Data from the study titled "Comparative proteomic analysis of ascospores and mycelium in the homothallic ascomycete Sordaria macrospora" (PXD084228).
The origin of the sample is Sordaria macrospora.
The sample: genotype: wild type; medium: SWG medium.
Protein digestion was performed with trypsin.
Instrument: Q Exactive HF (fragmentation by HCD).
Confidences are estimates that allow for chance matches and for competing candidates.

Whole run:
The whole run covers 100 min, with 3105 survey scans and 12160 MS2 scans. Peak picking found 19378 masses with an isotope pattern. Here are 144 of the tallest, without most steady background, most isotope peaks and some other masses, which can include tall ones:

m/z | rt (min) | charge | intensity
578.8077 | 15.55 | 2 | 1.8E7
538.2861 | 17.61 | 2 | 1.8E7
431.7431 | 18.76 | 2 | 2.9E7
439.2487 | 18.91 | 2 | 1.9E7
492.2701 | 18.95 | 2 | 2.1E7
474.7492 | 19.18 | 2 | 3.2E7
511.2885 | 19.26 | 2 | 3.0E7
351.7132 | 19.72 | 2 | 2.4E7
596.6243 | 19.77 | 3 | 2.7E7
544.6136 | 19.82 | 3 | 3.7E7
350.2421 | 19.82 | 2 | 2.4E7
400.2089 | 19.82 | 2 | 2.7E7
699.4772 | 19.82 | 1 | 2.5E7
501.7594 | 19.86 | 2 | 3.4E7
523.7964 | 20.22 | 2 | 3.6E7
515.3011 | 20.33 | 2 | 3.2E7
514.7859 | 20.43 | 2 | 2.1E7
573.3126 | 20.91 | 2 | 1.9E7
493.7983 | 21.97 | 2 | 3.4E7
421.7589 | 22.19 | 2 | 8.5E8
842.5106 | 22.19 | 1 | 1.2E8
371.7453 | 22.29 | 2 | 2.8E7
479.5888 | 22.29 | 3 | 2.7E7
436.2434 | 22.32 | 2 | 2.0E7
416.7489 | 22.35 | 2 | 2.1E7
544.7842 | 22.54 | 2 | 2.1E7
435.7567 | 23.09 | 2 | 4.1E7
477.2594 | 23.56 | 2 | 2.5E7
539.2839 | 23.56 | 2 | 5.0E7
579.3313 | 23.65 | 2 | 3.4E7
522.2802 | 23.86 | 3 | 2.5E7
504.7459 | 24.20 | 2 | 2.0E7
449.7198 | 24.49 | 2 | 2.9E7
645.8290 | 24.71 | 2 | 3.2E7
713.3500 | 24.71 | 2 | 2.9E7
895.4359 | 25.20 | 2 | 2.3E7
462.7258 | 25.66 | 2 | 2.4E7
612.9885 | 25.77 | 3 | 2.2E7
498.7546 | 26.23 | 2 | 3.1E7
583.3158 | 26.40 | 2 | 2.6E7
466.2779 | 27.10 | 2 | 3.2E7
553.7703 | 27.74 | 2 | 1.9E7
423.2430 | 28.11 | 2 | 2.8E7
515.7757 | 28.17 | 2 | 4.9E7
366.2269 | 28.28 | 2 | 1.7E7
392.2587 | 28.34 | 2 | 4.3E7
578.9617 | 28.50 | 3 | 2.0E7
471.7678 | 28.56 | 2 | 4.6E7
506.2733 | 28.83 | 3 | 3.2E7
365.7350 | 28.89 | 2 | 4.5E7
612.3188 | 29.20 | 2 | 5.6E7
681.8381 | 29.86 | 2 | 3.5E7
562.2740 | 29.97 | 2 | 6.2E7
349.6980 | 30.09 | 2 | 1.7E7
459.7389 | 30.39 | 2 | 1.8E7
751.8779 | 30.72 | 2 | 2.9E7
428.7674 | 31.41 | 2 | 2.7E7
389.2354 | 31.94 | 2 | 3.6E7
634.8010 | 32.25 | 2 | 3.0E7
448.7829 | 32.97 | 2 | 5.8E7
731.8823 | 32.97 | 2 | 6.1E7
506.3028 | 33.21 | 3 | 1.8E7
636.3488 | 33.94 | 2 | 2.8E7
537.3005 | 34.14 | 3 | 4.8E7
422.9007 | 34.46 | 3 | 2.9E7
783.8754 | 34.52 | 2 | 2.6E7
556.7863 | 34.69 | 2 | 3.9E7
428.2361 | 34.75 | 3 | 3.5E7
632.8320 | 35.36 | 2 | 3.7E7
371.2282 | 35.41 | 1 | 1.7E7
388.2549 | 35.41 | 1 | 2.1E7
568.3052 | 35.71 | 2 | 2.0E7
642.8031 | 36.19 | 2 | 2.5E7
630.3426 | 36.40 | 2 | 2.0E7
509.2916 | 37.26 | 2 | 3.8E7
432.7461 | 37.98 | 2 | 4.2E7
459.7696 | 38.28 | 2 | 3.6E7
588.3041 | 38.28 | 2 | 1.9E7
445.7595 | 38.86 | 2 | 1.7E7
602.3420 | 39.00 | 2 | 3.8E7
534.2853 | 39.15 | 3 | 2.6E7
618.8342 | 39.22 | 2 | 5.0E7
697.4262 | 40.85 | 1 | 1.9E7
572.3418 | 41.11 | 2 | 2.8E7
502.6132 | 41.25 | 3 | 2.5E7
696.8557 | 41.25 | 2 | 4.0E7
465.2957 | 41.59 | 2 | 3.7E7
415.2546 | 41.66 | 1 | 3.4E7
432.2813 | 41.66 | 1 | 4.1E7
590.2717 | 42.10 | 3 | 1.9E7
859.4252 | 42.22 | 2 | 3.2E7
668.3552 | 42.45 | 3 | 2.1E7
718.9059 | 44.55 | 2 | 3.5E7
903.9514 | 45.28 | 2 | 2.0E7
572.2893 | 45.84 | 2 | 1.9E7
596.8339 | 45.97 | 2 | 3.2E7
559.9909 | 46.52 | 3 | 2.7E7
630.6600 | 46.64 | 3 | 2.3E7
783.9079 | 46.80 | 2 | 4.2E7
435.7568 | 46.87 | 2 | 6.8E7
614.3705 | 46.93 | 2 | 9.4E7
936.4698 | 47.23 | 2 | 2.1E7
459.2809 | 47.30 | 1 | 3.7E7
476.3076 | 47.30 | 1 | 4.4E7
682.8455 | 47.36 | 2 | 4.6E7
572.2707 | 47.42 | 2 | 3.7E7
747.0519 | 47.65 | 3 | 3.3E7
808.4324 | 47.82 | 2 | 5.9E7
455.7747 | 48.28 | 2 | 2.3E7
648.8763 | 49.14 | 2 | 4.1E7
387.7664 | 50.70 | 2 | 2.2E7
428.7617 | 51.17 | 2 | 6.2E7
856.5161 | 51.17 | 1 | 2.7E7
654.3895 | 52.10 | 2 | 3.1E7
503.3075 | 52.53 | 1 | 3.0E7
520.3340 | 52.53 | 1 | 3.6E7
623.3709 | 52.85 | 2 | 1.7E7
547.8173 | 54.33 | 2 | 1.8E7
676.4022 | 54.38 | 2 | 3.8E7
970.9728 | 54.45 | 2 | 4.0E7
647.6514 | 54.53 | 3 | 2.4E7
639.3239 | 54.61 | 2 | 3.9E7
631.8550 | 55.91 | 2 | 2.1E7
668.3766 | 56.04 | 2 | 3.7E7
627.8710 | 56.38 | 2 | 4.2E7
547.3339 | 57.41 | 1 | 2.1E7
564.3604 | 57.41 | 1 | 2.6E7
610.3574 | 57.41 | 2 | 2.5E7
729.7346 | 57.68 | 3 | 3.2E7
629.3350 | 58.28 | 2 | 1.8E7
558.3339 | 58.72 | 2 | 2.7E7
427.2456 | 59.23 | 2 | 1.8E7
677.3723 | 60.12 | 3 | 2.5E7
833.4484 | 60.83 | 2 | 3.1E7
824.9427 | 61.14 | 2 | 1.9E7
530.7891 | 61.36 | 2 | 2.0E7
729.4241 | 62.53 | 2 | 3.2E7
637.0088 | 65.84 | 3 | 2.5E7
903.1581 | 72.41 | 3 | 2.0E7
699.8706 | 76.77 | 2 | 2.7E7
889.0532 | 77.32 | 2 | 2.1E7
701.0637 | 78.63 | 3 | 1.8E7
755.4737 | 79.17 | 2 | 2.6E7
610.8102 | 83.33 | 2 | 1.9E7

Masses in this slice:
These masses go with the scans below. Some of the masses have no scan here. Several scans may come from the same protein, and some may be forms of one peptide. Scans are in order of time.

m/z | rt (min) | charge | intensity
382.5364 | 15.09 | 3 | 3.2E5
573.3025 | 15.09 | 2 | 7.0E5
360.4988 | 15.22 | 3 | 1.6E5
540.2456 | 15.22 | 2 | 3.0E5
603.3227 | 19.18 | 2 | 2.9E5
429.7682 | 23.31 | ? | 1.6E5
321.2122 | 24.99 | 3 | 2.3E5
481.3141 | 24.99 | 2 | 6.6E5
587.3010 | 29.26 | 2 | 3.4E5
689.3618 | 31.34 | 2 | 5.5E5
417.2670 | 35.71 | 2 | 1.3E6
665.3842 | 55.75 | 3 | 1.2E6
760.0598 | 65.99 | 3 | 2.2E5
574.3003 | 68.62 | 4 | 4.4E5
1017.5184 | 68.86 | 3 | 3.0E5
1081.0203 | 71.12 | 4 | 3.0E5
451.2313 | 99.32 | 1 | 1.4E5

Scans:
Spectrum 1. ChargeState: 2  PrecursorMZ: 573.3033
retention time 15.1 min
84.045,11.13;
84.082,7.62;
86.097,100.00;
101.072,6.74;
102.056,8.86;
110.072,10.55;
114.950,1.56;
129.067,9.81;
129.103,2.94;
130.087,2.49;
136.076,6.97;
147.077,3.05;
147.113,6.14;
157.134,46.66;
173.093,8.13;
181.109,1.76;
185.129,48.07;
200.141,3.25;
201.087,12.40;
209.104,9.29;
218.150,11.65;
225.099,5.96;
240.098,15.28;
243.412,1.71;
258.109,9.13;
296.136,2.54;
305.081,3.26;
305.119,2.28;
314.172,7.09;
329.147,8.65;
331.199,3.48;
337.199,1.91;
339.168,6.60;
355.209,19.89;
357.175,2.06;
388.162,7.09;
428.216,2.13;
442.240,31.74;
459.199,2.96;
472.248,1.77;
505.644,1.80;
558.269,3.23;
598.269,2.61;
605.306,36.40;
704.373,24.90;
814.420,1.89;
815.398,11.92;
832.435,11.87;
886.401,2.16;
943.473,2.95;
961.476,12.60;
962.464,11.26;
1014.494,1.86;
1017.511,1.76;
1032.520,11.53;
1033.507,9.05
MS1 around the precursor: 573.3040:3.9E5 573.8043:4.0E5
Marked peaks: 147.113 -> y1 +K | 218.150 -> y2 +A | 355.209 -> y3 +H | 442.240 -> y4 +S | 605.306 -> y5 +Y | 832.435 -> y7 +QV | 961.476 -> y8 +E | 1032.520 -> y9 +A | 185.129 -> b2 +IA | 314.172 -> b3 +E | 129.103 -> y1-H2O | 130.087 -> y1-NH3 | 200.141 -> y2-H2O | 337.199 -> y3-H2O | 814.420 -> y7-H2O | 815.398 -> y7-NH3 | 943.473 -> y8-H2O | 1014.494 -> y9-H2O | 157.134 -> a2 | 173.093 -> internal-AE-CO | 181.109 -> internal-HA-CO | 201.087 -> internal-AE | 209.104 -> internal-HA | 225.099 -> internal-SH | 240.098 -> internal-EQ-H2O | 258.109 -> internal-EQ | 296.136 -> internal-SHA | 329.147 -> internal-AEQ | 339.168 -> internal-EQV-H2O | 357.175 -> internal-EQV | 388.162 -> internal-YSH | 428.216 -> internal-AEQV | 459.199 -> internal-YSHA | 84.045 -> imm. E-H2O | 84.082 -> imm. K-NH3 | 86.097 -> imm. L/I | 101.072 -> imm. Q | 102.056 -> imm. E | 110.072 -> imm. H | 136.076 -> imm. Y
Best hit: IAEQVYSHAK [99%]
Protein: Arginase (SMACR_03556, A0A8S9A3X1)

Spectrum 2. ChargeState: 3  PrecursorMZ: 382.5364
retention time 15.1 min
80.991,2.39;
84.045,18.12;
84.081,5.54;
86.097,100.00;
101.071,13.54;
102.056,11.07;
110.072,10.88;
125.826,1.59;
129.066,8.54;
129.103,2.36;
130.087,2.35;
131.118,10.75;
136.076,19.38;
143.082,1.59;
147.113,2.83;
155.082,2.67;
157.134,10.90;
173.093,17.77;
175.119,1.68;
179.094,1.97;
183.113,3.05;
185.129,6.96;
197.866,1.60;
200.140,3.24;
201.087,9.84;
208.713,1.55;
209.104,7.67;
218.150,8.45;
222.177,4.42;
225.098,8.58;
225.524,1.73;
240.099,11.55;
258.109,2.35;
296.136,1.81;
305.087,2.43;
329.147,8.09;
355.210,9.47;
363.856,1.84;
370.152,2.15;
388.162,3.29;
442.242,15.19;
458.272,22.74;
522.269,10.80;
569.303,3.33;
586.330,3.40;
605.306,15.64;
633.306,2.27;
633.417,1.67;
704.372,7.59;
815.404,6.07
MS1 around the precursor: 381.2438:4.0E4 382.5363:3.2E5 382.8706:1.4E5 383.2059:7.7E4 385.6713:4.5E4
Same neutral mass as scan 1, at another charge and at about the same time. The peaks in common include scan 1's b2, y1, y2, y3, y4 and y5.
Marked peaks: 147.113 -> y1 +K | 218.150 -> y2 +A | 355.210 -> y3 +H | 442.242 -> y4 +S | 605.306 -> y5 +Y | 185.129 -> b2 +IA | 129.103 -> y1-H2O | 130.087 -> y1-NH3 | 200.140 -> y2-H2O | 815.404 -> y7-NH3 | 157.134 -> a2 | 173.093 -> internal-AE-CO | 201.087 -> internal-AE | 209.104 -> internal-HA | 225.098 -> internal-SH | 240.099 -> internal-EQ-H2O | 258.109 -> internal-EQ | 296.136 -> internal-SHA | 329.147 -> internal-AEQ | 370.152 -> internal-YSH-H2O | 388.162 -> internal-YSH | 84.045 -> imm. E-H2O | 84.081 -> imm. K-NH3 | 86.097 -> imm. L/I | 101.071 -> imm. Q | 102.056 -> imm. E | 110.072 -> imm. H | 136.076 -> imm. Y
Best hit: IAEQVYSHAK [99%]
Protein: Arginase (SMACR_03556, A0A8S9A3X1)

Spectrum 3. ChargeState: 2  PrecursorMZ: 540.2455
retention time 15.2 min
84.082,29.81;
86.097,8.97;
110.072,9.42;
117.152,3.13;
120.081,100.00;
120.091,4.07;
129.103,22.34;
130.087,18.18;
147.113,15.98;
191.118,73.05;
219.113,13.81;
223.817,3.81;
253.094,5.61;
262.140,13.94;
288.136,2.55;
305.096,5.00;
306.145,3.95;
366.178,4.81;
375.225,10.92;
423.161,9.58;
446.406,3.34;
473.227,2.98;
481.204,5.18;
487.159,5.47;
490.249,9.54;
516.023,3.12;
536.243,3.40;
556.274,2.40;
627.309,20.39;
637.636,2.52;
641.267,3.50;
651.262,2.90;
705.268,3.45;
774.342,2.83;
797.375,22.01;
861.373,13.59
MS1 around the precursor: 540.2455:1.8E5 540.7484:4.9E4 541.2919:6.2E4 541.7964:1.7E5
Marked peaks: 147.113 -> y1 +K | 262.140 -> y2 +D | 375.225 -> y3 +I | 490.249 -> y4 +D | 627.309 -> y5 +H | 774.342 -> y6 +M(ox) | 861.373 -> y7 +S | 219.113 -> b2 +AF | 306.145 -> b3 +S | 705.268 -> b6 +M(ox)HD | 129.103 -> y1-H2O | 130.087 -> y1-NH3 | 473.227 -> y4-NH3 | 797.375 -> y7-CH4SO | 288.136 -> b3-H2O | 641.267 -> b6-CH4SO | 191.118 -> a2 | 253.094 -> internal-HD | 366.178 -> internal-HDI | 481.204 -> internal-HDID | 487.159 -> internal-SM(ox)HD | 84.082 -> imm. K-NH3 | 86.097 -> imm. L/I | 110.072 -> imm. H | 120.081 -> imm. F
Best hit: AFSM(ox)HDIDK [99%]
Protein: Arginase (SMACR_03556, A0A8S9A3X1)

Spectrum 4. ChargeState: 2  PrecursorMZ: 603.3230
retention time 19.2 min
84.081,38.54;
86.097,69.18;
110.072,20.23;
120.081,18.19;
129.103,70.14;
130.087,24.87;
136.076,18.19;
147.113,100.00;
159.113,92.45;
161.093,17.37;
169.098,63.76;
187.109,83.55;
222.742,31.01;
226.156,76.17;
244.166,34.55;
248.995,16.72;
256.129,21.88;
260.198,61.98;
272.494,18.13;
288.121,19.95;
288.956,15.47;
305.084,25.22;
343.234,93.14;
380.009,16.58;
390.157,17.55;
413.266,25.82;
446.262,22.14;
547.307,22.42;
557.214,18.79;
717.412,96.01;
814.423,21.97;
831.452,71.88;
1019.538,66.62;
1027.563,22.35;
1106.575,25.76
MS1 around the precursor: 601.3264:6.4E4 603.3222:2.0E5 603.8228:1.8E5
Marked peaks: 147.113 -> y1 +K | 260.198 -> y2 +I | 446.262 -> y4 +GE | 547.307 -> y5 +T | 717.412 -> y7 +LG | 831.452 -> y8 +N | 1019.538 -> y10 +ST | 1106.575 -> y11 +S | 187.109 -> b2 +VS | 129.103 -> y1-H2O | 130.087 -> y1-NH3 | 814.423 -> y8-NH3 | 169.098 -> b2-H2O | 256.129 -> b3-H2O | 159.113 -> a2 | 288.121 -> internal-TGE | 84.081 -> imm. K-NH3 | 86.097 -> imm. L/I
Best hit: VSSTNLGTGEIK [99%]
Protein: Large ribosomal subunit protein mL67 (SMACR_08098, A0A8S8ZSG9)

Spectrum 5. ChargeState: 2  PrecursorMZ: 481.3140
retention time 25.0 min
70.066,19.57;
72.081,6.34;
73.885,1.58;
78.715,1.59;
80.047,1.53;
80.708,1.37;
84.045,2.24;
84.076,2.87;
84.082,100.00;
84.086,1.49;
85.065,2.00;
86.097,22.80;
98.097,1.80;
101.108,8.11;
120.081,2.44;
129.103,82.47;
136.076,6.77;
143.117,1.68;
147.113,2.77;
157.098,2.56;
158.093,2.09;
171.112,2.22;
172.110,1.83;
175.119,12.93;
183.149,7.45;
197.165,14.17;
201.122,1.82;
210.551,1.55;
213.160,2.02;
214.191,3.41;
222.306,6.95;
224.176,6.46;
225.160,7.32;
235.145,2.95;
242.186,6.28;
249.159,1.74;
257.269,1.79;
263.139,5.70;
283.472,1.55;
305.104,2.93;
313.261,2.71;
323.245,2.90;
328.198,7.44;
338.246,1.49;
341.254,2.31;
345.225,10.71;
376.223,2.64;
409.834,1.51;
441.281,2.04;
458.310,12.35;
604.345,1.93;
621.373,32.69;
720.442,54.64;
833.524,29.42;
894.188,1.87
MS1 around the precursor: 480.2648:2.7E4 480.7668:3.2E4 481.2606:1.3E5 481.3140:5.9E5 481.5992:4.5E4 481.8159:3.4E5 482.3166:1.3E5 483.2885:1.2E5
Marked peaks: 175.119 -> y1 +R | 345.225 -> y3 +GL | 458.310 -> y4 +I | 621.373 -> y5 +Y | 720.442 -> y6 +V | 833.524 -> y7 +L | 242.186 -> b2 +KL | 341.254 -> b3 +V | 158.093 -> y1-NH3 | 328.198 -> y3-NH3 | 441.281 -> y4-NH3 | 604.345 -> y5-NH3 | 224.176 -> b2-H2O | 225.160 -> b2-NH3 | 323.245 -> b3-H2O | 101.108 -> a1 | 214.191 -> a2 | 313.261 -> a3 | 143.117 -> internal-IG-CO | 171.112 -> internal-IG | 213.160 -> internal-LV | 235.145 -> internal-VY-CO | 263.139 -> internal-VY | 376.223 -> internal-LVY | 72.081 -> imm. V | 84.082 -> imm. K-NH3 | 86.097 -> imm. L/I | 136.076 -> imm. Y
Best hit: KLVYIGLR [99%]
Protein: Arginase (SMACR_03556, A0A8S9A3X1)

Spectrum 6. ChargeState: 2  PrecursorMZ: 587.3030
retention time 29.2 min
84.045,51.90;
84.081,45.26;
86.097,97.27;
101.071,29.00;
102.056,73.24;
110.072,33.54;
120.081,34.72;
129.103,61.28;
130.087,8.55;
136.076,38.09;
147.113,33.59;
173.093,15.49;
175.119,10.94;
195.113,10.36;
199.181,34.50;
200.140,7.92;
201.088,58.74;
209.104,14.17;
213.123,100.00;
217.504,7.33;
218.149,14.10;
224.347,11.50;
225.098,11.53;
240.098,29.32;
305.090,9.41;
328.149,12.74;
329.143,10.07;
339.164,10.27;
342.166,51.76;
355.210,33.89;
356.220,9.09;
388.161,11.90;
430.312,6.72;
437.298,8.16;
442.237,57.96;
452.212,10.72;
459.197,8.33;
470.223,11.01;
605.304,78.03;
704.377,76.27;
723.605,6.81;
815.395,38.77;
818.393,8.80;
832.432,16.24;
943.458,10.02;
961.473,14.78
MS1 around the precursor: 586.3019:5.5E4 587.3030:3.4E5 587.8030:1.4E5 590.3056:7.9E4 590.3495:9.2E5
Compared with scan 1, the neutral mass is about 28.00 Da heavier. The peaks in common include that scan's y1, y2, y3, y4, y5, y7 and y8. Shifted by that mass: that scan's b2 to 213.123, b3 to 342.166.
Marked peaks: 147.113 -> y1 +K | 218.149 -> y2 +A | 355.210 -> y3 +H | 442.237 -> y4 +S | 605.304 -> y5 +Y | 704.377 -> y6 +V | 832.432 -> y7 +Q | 961.473 -> y8 +E | 213.123 -> b2 +(fo)-IA | 342.166 -> b3 +E | 470.223 -> b4 +Q | 129.103 -> y1-H2O | 130.087 -> y1-NH3 | 200.140 -> y2-H2O | 943.458 -> y8-H2O | 195.113 -> b2-H2O | 452.212 -> b4-H2O | 173.093 -> internal-AE-CO | 201.088 -> internal-AE | 209.104 -> internal-HA | 225.098 -> internal-SH | 329.143 -> internal-AEQ | 388.161 -> internal-YSH | 459.197 -> internal-YSHA | 84.045 -> imm. E-H2O | 84.081 -> imm. K-NH3 | 86.097 -> imm. L/I | 101.071 -> imm. Q | 102.056 -> imm. E | 110.072 -> imm. H | 136.076 -> imm. Y
Best hit: (fo)-IAEQVYSHAK [85%]
Protein: Arginase (SMACR_03556, A0A8S9A3X1)

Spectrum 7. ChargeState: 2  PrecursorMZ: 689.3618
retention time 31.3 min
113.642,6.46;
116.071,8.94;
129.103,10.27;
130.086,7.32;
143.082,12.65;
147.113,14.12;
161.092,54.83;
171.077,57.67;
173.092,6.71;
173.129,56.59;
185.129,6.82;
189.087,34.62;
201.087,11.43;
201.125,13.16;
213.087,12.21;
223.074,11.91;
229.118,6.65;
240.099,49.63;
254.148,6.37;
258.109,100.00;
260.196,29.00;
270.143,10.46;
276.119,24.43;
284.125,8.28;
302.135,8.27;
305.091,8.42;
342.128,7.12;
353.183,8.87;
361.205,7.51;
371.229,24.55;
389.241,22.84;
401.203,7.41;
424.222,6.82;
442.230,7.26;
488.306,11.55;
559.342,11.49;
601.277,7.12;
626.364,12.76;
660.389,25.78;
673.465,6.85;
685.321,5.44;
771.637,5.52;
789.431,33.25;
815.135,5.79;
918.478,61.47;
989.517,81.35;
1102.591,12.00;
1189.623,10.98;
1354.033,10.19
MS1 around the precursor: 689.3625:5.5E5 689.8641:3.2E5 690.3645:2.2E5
Marked peaks: 147.113 -> y1 +K | 260.196 -> y2 +L | 389.241 -> y3 +E | 488.306 -> y4 +V | 559.342 -> y5 +A | 660.389 -> y6 +T | 789.431 -> y7 +E | 918.478 -> y8 +E | 989.517 -> y9 +A | 1102.591 -> y10 +L | 1189.623 -> y11 +S | 189.087 -> b2 +TS | 276.119 -> b3 +S | 129.103 -> y1-H2O | 130.086 -> y1-NH3 | 371.229 -> y3-H2O | 171.077 -> b2-H2O | 258.109 -> b3-H2O | 442.230 -> b5-H2O | 161.092 -> a2 | 173.092 -> internal-TA | 173.129 -> internal-SL-CO | 185.129 -> internal-LA | 201.087 -> internal-AE | 201.125 -> internal-SL | 229.118 -> internal-VE | 284.125 -> internal-ETA-H2O | 302.135 -> internal-ETA | 401.203 -> internal-SLAE
Best hit: TSSLAEETAVELK [99%]
Protein: Large ribosomal subunit protein mL67 (SMACR_08098, A0A8S8ZSG9)

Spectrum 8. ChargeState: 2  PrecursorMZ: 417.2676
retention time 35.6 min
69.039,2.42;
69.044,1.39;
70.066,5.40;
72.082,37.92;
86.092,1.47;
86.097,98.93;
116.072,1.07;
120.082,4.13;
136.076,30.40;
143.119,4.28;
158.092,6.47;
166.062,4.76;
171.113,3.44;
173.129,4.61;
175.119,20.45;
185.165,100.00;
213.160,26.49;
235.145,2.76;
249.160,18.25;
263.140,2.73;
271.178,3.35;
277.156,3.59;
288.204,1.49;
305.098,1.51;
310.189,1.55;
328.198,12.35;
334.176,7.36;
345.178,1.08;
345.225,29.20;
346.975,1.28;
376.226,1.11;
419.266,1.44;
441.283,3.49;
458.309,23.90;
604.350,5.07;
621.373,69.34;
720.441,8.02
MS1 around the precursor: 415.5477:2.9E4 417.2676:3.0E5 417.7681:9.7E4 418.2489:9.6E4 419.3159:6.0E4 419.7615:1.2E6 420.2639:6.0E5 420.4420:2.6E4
Compared with scan 5, the neutral mass is about 128.09 Da lighter. Shared peaks include scan 5's y1, y3, y4, y5 and y6. Shifted by that mass: scan 5's b3 to 213.160 (b2 here).
Marked peaks: 175.119 -> y1 +R | 288.204 -> y2 +L | 345.225 -> y3 +G | 458.309 -> y4 +I | 621.373 -> y5 +Y | 720.441 -> y6 +V | 213.160 -> b2 +LV | 376.226 -> b3 +Y | 158.092 -> y1-NH3 | 271.178 -> y2-NH3 | 328.198 -> y3-NH3 | 441.283 -> y4-NH3 | 604.350 -> y5-NH3 | 185.165 -> a2 | 143.119 -> internal-IG-CO | 171.113 -> internal-IG | 235.145 -> internal-VY-CO | 249.160 -> internal-YI-CO | 263.140 -> internal-VY | 277.156 -> internal-YI | 334.176 -> internal-YIG | 72.082 -> imm. V | 86.097 -> imm. L/I | 136.076 -> imm. Y
Best hit: LVYIGLR [99%]
Protein: Arginase (SMACR_03556, A0A8S9A3X1)

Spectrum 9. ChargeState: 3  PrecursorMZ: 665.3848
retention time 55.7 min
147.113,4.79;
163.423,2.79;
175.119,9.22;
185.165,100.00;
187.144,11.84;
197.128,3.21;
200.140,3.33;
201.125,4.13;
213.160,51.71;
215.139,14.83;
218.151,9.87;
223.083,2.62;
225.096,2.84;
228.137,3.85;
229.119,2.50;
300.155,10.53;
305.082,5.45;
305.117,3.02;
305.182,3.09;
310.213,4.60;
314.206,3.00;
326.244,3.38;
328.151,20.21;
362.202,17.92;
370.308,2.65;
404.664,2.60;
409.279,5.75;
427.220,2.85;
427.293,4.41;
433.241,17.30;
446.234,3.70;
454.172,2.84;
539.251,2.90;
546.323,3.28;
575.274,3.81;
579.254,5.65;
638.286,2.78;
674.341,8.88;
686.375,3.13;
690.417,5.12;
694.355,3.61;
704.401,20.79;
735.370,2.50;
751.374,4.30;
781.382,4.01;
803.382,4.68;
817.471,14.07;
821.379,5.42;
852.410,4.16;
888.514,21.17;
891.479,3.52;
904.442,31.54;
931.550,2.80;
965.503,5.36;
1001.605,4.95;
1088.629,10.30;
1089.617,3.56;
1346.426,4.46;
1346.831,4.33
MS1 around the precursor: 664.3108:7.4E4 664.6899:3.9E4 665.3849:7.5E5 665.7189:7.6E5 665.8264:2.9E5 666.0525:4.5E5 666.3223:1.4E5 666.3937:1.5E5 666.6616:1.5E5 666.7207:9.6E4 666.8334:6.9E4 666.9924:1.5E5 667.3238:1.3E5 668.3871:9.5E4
Marked peaks: 147.113 -> y1 +K | 218.151 -> y2 +A | 305.182 -> y3 +S | 362.202 -> y4 +G | 433.241 -> y5 +A | 546.323 -> y6 +I | 704.401 -> y8 +GT | 817.471 -> y9 +I | 888.514 -> y10 +A | 1001.605 -> y11 +I | 1088.629 -> y12 +S | 891.479 -> y19²⁺ | 213.160 -> b2 +LV | 326.244 -> b3 +L | 427.293 -> b4 +T | 200.140 -> y2-H2O | 201.125 -> y2-NH3 | 686.375 -> y8-H2O | 409.279 -> b4-H2O | 185.165 -> a2 | 187.144 -> internal-LT-CO | 197.128 -> internal-LT-H2O | 215.139 -> internal-LT | 225.096 -> internal-HS | 314.206 -> internal-VLT
Best hit: LVLTLGGDHSIAIGTIAGSAK [99%]
Protein: Arginase (SMACR_03556, A0A8S9A3X1)

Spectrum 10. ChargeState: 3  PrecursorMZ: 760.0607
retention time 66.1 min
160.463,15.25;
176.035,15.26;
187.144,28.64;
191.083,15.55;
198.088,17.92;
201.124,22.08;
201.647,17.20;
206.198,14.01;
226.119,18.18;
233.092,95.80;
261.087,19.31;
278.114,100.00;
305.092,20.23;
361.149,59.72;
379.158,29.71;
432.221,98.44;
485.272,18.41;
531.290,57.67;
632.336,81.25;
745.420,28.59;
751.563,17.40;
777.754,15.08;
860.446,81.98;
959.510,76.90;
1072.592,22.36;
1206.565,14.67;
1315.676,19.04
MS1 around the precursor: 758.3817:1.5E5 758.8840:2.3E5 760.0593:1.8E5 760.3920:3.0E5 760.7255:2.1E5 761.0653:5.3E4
Marked peaks: no assignments
Best hit: no confident match

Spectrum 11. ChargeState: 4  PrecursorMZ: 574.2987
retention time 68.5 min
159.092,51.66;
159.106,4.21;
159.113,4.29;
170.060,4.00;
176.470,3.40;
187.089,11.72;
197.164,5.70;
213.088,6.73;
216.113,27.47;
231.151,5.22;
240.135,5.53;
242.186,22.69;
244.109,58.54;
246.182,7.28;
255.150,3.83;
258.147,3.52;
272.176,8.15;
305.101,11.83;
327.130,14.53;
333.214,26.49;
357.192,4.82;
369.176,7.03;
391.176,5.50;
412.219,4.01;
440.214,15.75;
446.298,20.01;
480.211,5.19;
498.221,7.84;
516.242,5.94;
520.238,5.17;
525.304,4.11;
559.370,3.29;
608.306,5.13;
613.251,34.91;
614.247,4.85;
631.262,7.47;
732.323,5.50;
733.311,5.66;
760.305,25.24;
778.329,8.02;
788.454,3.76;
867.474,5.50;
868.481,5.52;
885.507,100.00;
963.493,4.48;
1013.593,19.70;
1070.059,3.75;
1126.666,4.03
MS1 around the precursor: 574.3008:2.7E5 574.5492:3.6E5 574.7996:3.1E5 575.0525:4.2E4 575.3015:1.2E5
Marked peaks: 246.182 -> y2 +VK | 333.214 -> y3 +S | 446.298 -> y4 +L | 788.454 -> y7 +DNL | 885.507 -> y8 +P | 1013.593 -> y9 +K | 631.262 -> b5 | 778.329 -> b6 +F | 868.481 -> y8-NH3 | 369.176 -> b3-H2O | 498.221 -> b4-H2O | 613.251 -> b5-H2O | 213.088 -> internal-PD | 216.113 -> internal-GW-CO | 240.135 -> internal-EK-H2O | 242.186 -> internal-LK | 244.109 -> internal-GW | 258.147 -> internal-EK | 327.130 -> internal-PDN | 357.192 -> internal-GWL | 391.176 -> internal-FGW | 440.214 -> internal-PDNL | 520.238 -> internal-KEDF | 159.092 -> imm. W
Best hit: EEKEDFFGWLKPDNLLSVK [98%]
Protein: Arginase (SMACR_03556, A0A8S9A3X1)

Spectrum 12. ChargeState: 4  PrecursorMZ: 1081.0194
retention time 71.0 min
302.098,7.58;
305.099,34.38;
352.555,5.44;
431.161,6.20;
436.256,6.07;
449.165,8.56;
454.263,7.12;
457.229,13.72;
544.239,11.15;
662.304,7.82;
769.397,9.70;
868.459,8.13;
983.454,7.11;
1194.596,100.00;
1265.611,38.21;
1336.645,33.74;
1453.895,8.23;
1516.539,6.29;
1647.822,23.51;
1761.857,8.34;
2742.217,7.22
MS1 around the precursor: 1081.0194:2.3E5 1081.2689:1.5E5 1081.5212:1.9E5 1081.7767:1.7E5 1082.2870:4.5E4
Marked peaks: 769.397 -> y7 | 868.459 -> y8 +V | 1194.596 -> y11 +PND | 1265.611 -> y12 +A | 1336.645 -> y13 +A | 1647.822 -> y16 +PTL | 1761.857 -> y17 +N | 302.098 -> b3 +EGD | 449.165 -> b4 +F | 431.161 -> b4-H2O | 544.239 -> b5-H2O | 454.263 -> internal-PTLAA | 457.229 -> internal-DLVE
Best hit: EGDFIC(cam)EC(cam)VHETGSLVAVDLVEVNPTLAAPNDVGAHETVR as its M+1 isotope [30%]; alternatively EGDFIC(cam)EC(cam)VHETGSLVAVDLVEVN(deam)PTLAAPNDVGAHETVR [25%]
Either deamidation, or the instrument picked a heavier isotope.
Protein: Arginase (SMACR_03556, A0A8S9A3X1), if the peptide is right

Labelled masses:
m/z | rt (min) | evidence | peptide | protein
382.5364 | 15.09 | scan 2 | IAEQVYSHAK | Arginase (A0A8S9A3X1)
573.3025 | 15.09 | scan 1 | IAEQVYSHAK | Arginase (A0A8S9A3X1)
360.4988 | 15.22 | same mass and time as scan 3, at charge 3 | AFSM(ox)HDIDK | Arginase (A0A8S9A3X1)
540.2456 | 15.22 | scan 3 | AFSM(ox)HDIDK | Arginase (A0A8S9A3X1)
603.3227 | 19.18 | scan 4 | VSSTNLGTGEIK | Large ribosomal subunit protein mL67 (A0A8S8ZSG9)
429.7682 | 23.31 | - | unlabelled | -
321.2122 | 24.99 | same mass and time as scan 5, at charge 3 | KLVYIGLR | Arginase (A0A8S9A3X1)
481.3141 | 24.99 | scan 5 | KLVYIGLR | Arginase (A0A8S9A3X1)
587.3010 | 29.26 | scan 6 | (fo)-IAEQVYSHAK | Arginase (A0A8S9A3X1)
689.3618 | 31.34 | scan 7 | TSSLAEETAVELK | Large ribosomal subunit protein mL67 (A0A8S8ZSG9)
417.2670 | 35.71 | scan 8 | LVYIGLR | Arginase (A0A8S9A3X1)
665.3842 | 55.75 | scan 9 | LVLTLGGDHSIAIGTIAGSAK | Arginase (A0A8S9A3X1)
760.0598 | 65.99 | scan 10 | unlabelled | -
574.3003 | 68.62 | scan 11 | EEKEDFFGWLKPDNLLSVK | Arginase (A0A8S9A3X1)
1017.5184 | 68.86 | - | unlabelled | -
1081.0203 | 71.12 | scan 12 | EGDFIC(cam)EC(cam)VHETGSLVAVDLVEVNPTLAAPNDVGAHETVR as its M+1 isotope (only a guess) | Arginase (A0A8S9A3X1), if the peptide is right
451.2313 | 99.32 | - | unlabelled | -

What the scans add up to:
- Scans 1, 2, 3, 5, 6, 8, 9 and 11: 6 peptides of Arginase (SMACR_03556, A0A8S9A3X1). These scans cover residues 131-140, 144-164, 210-236 and 253-261 of its 364 residues. Scan 12 may belong here too.
- Scans 4 and 7: 2 peptides of Large ribosomal subunit protein mL67 (SMACR_08098, A0A8S8ZSG9). These scans cover residues 50-62 and 218-229 of its 292 residues.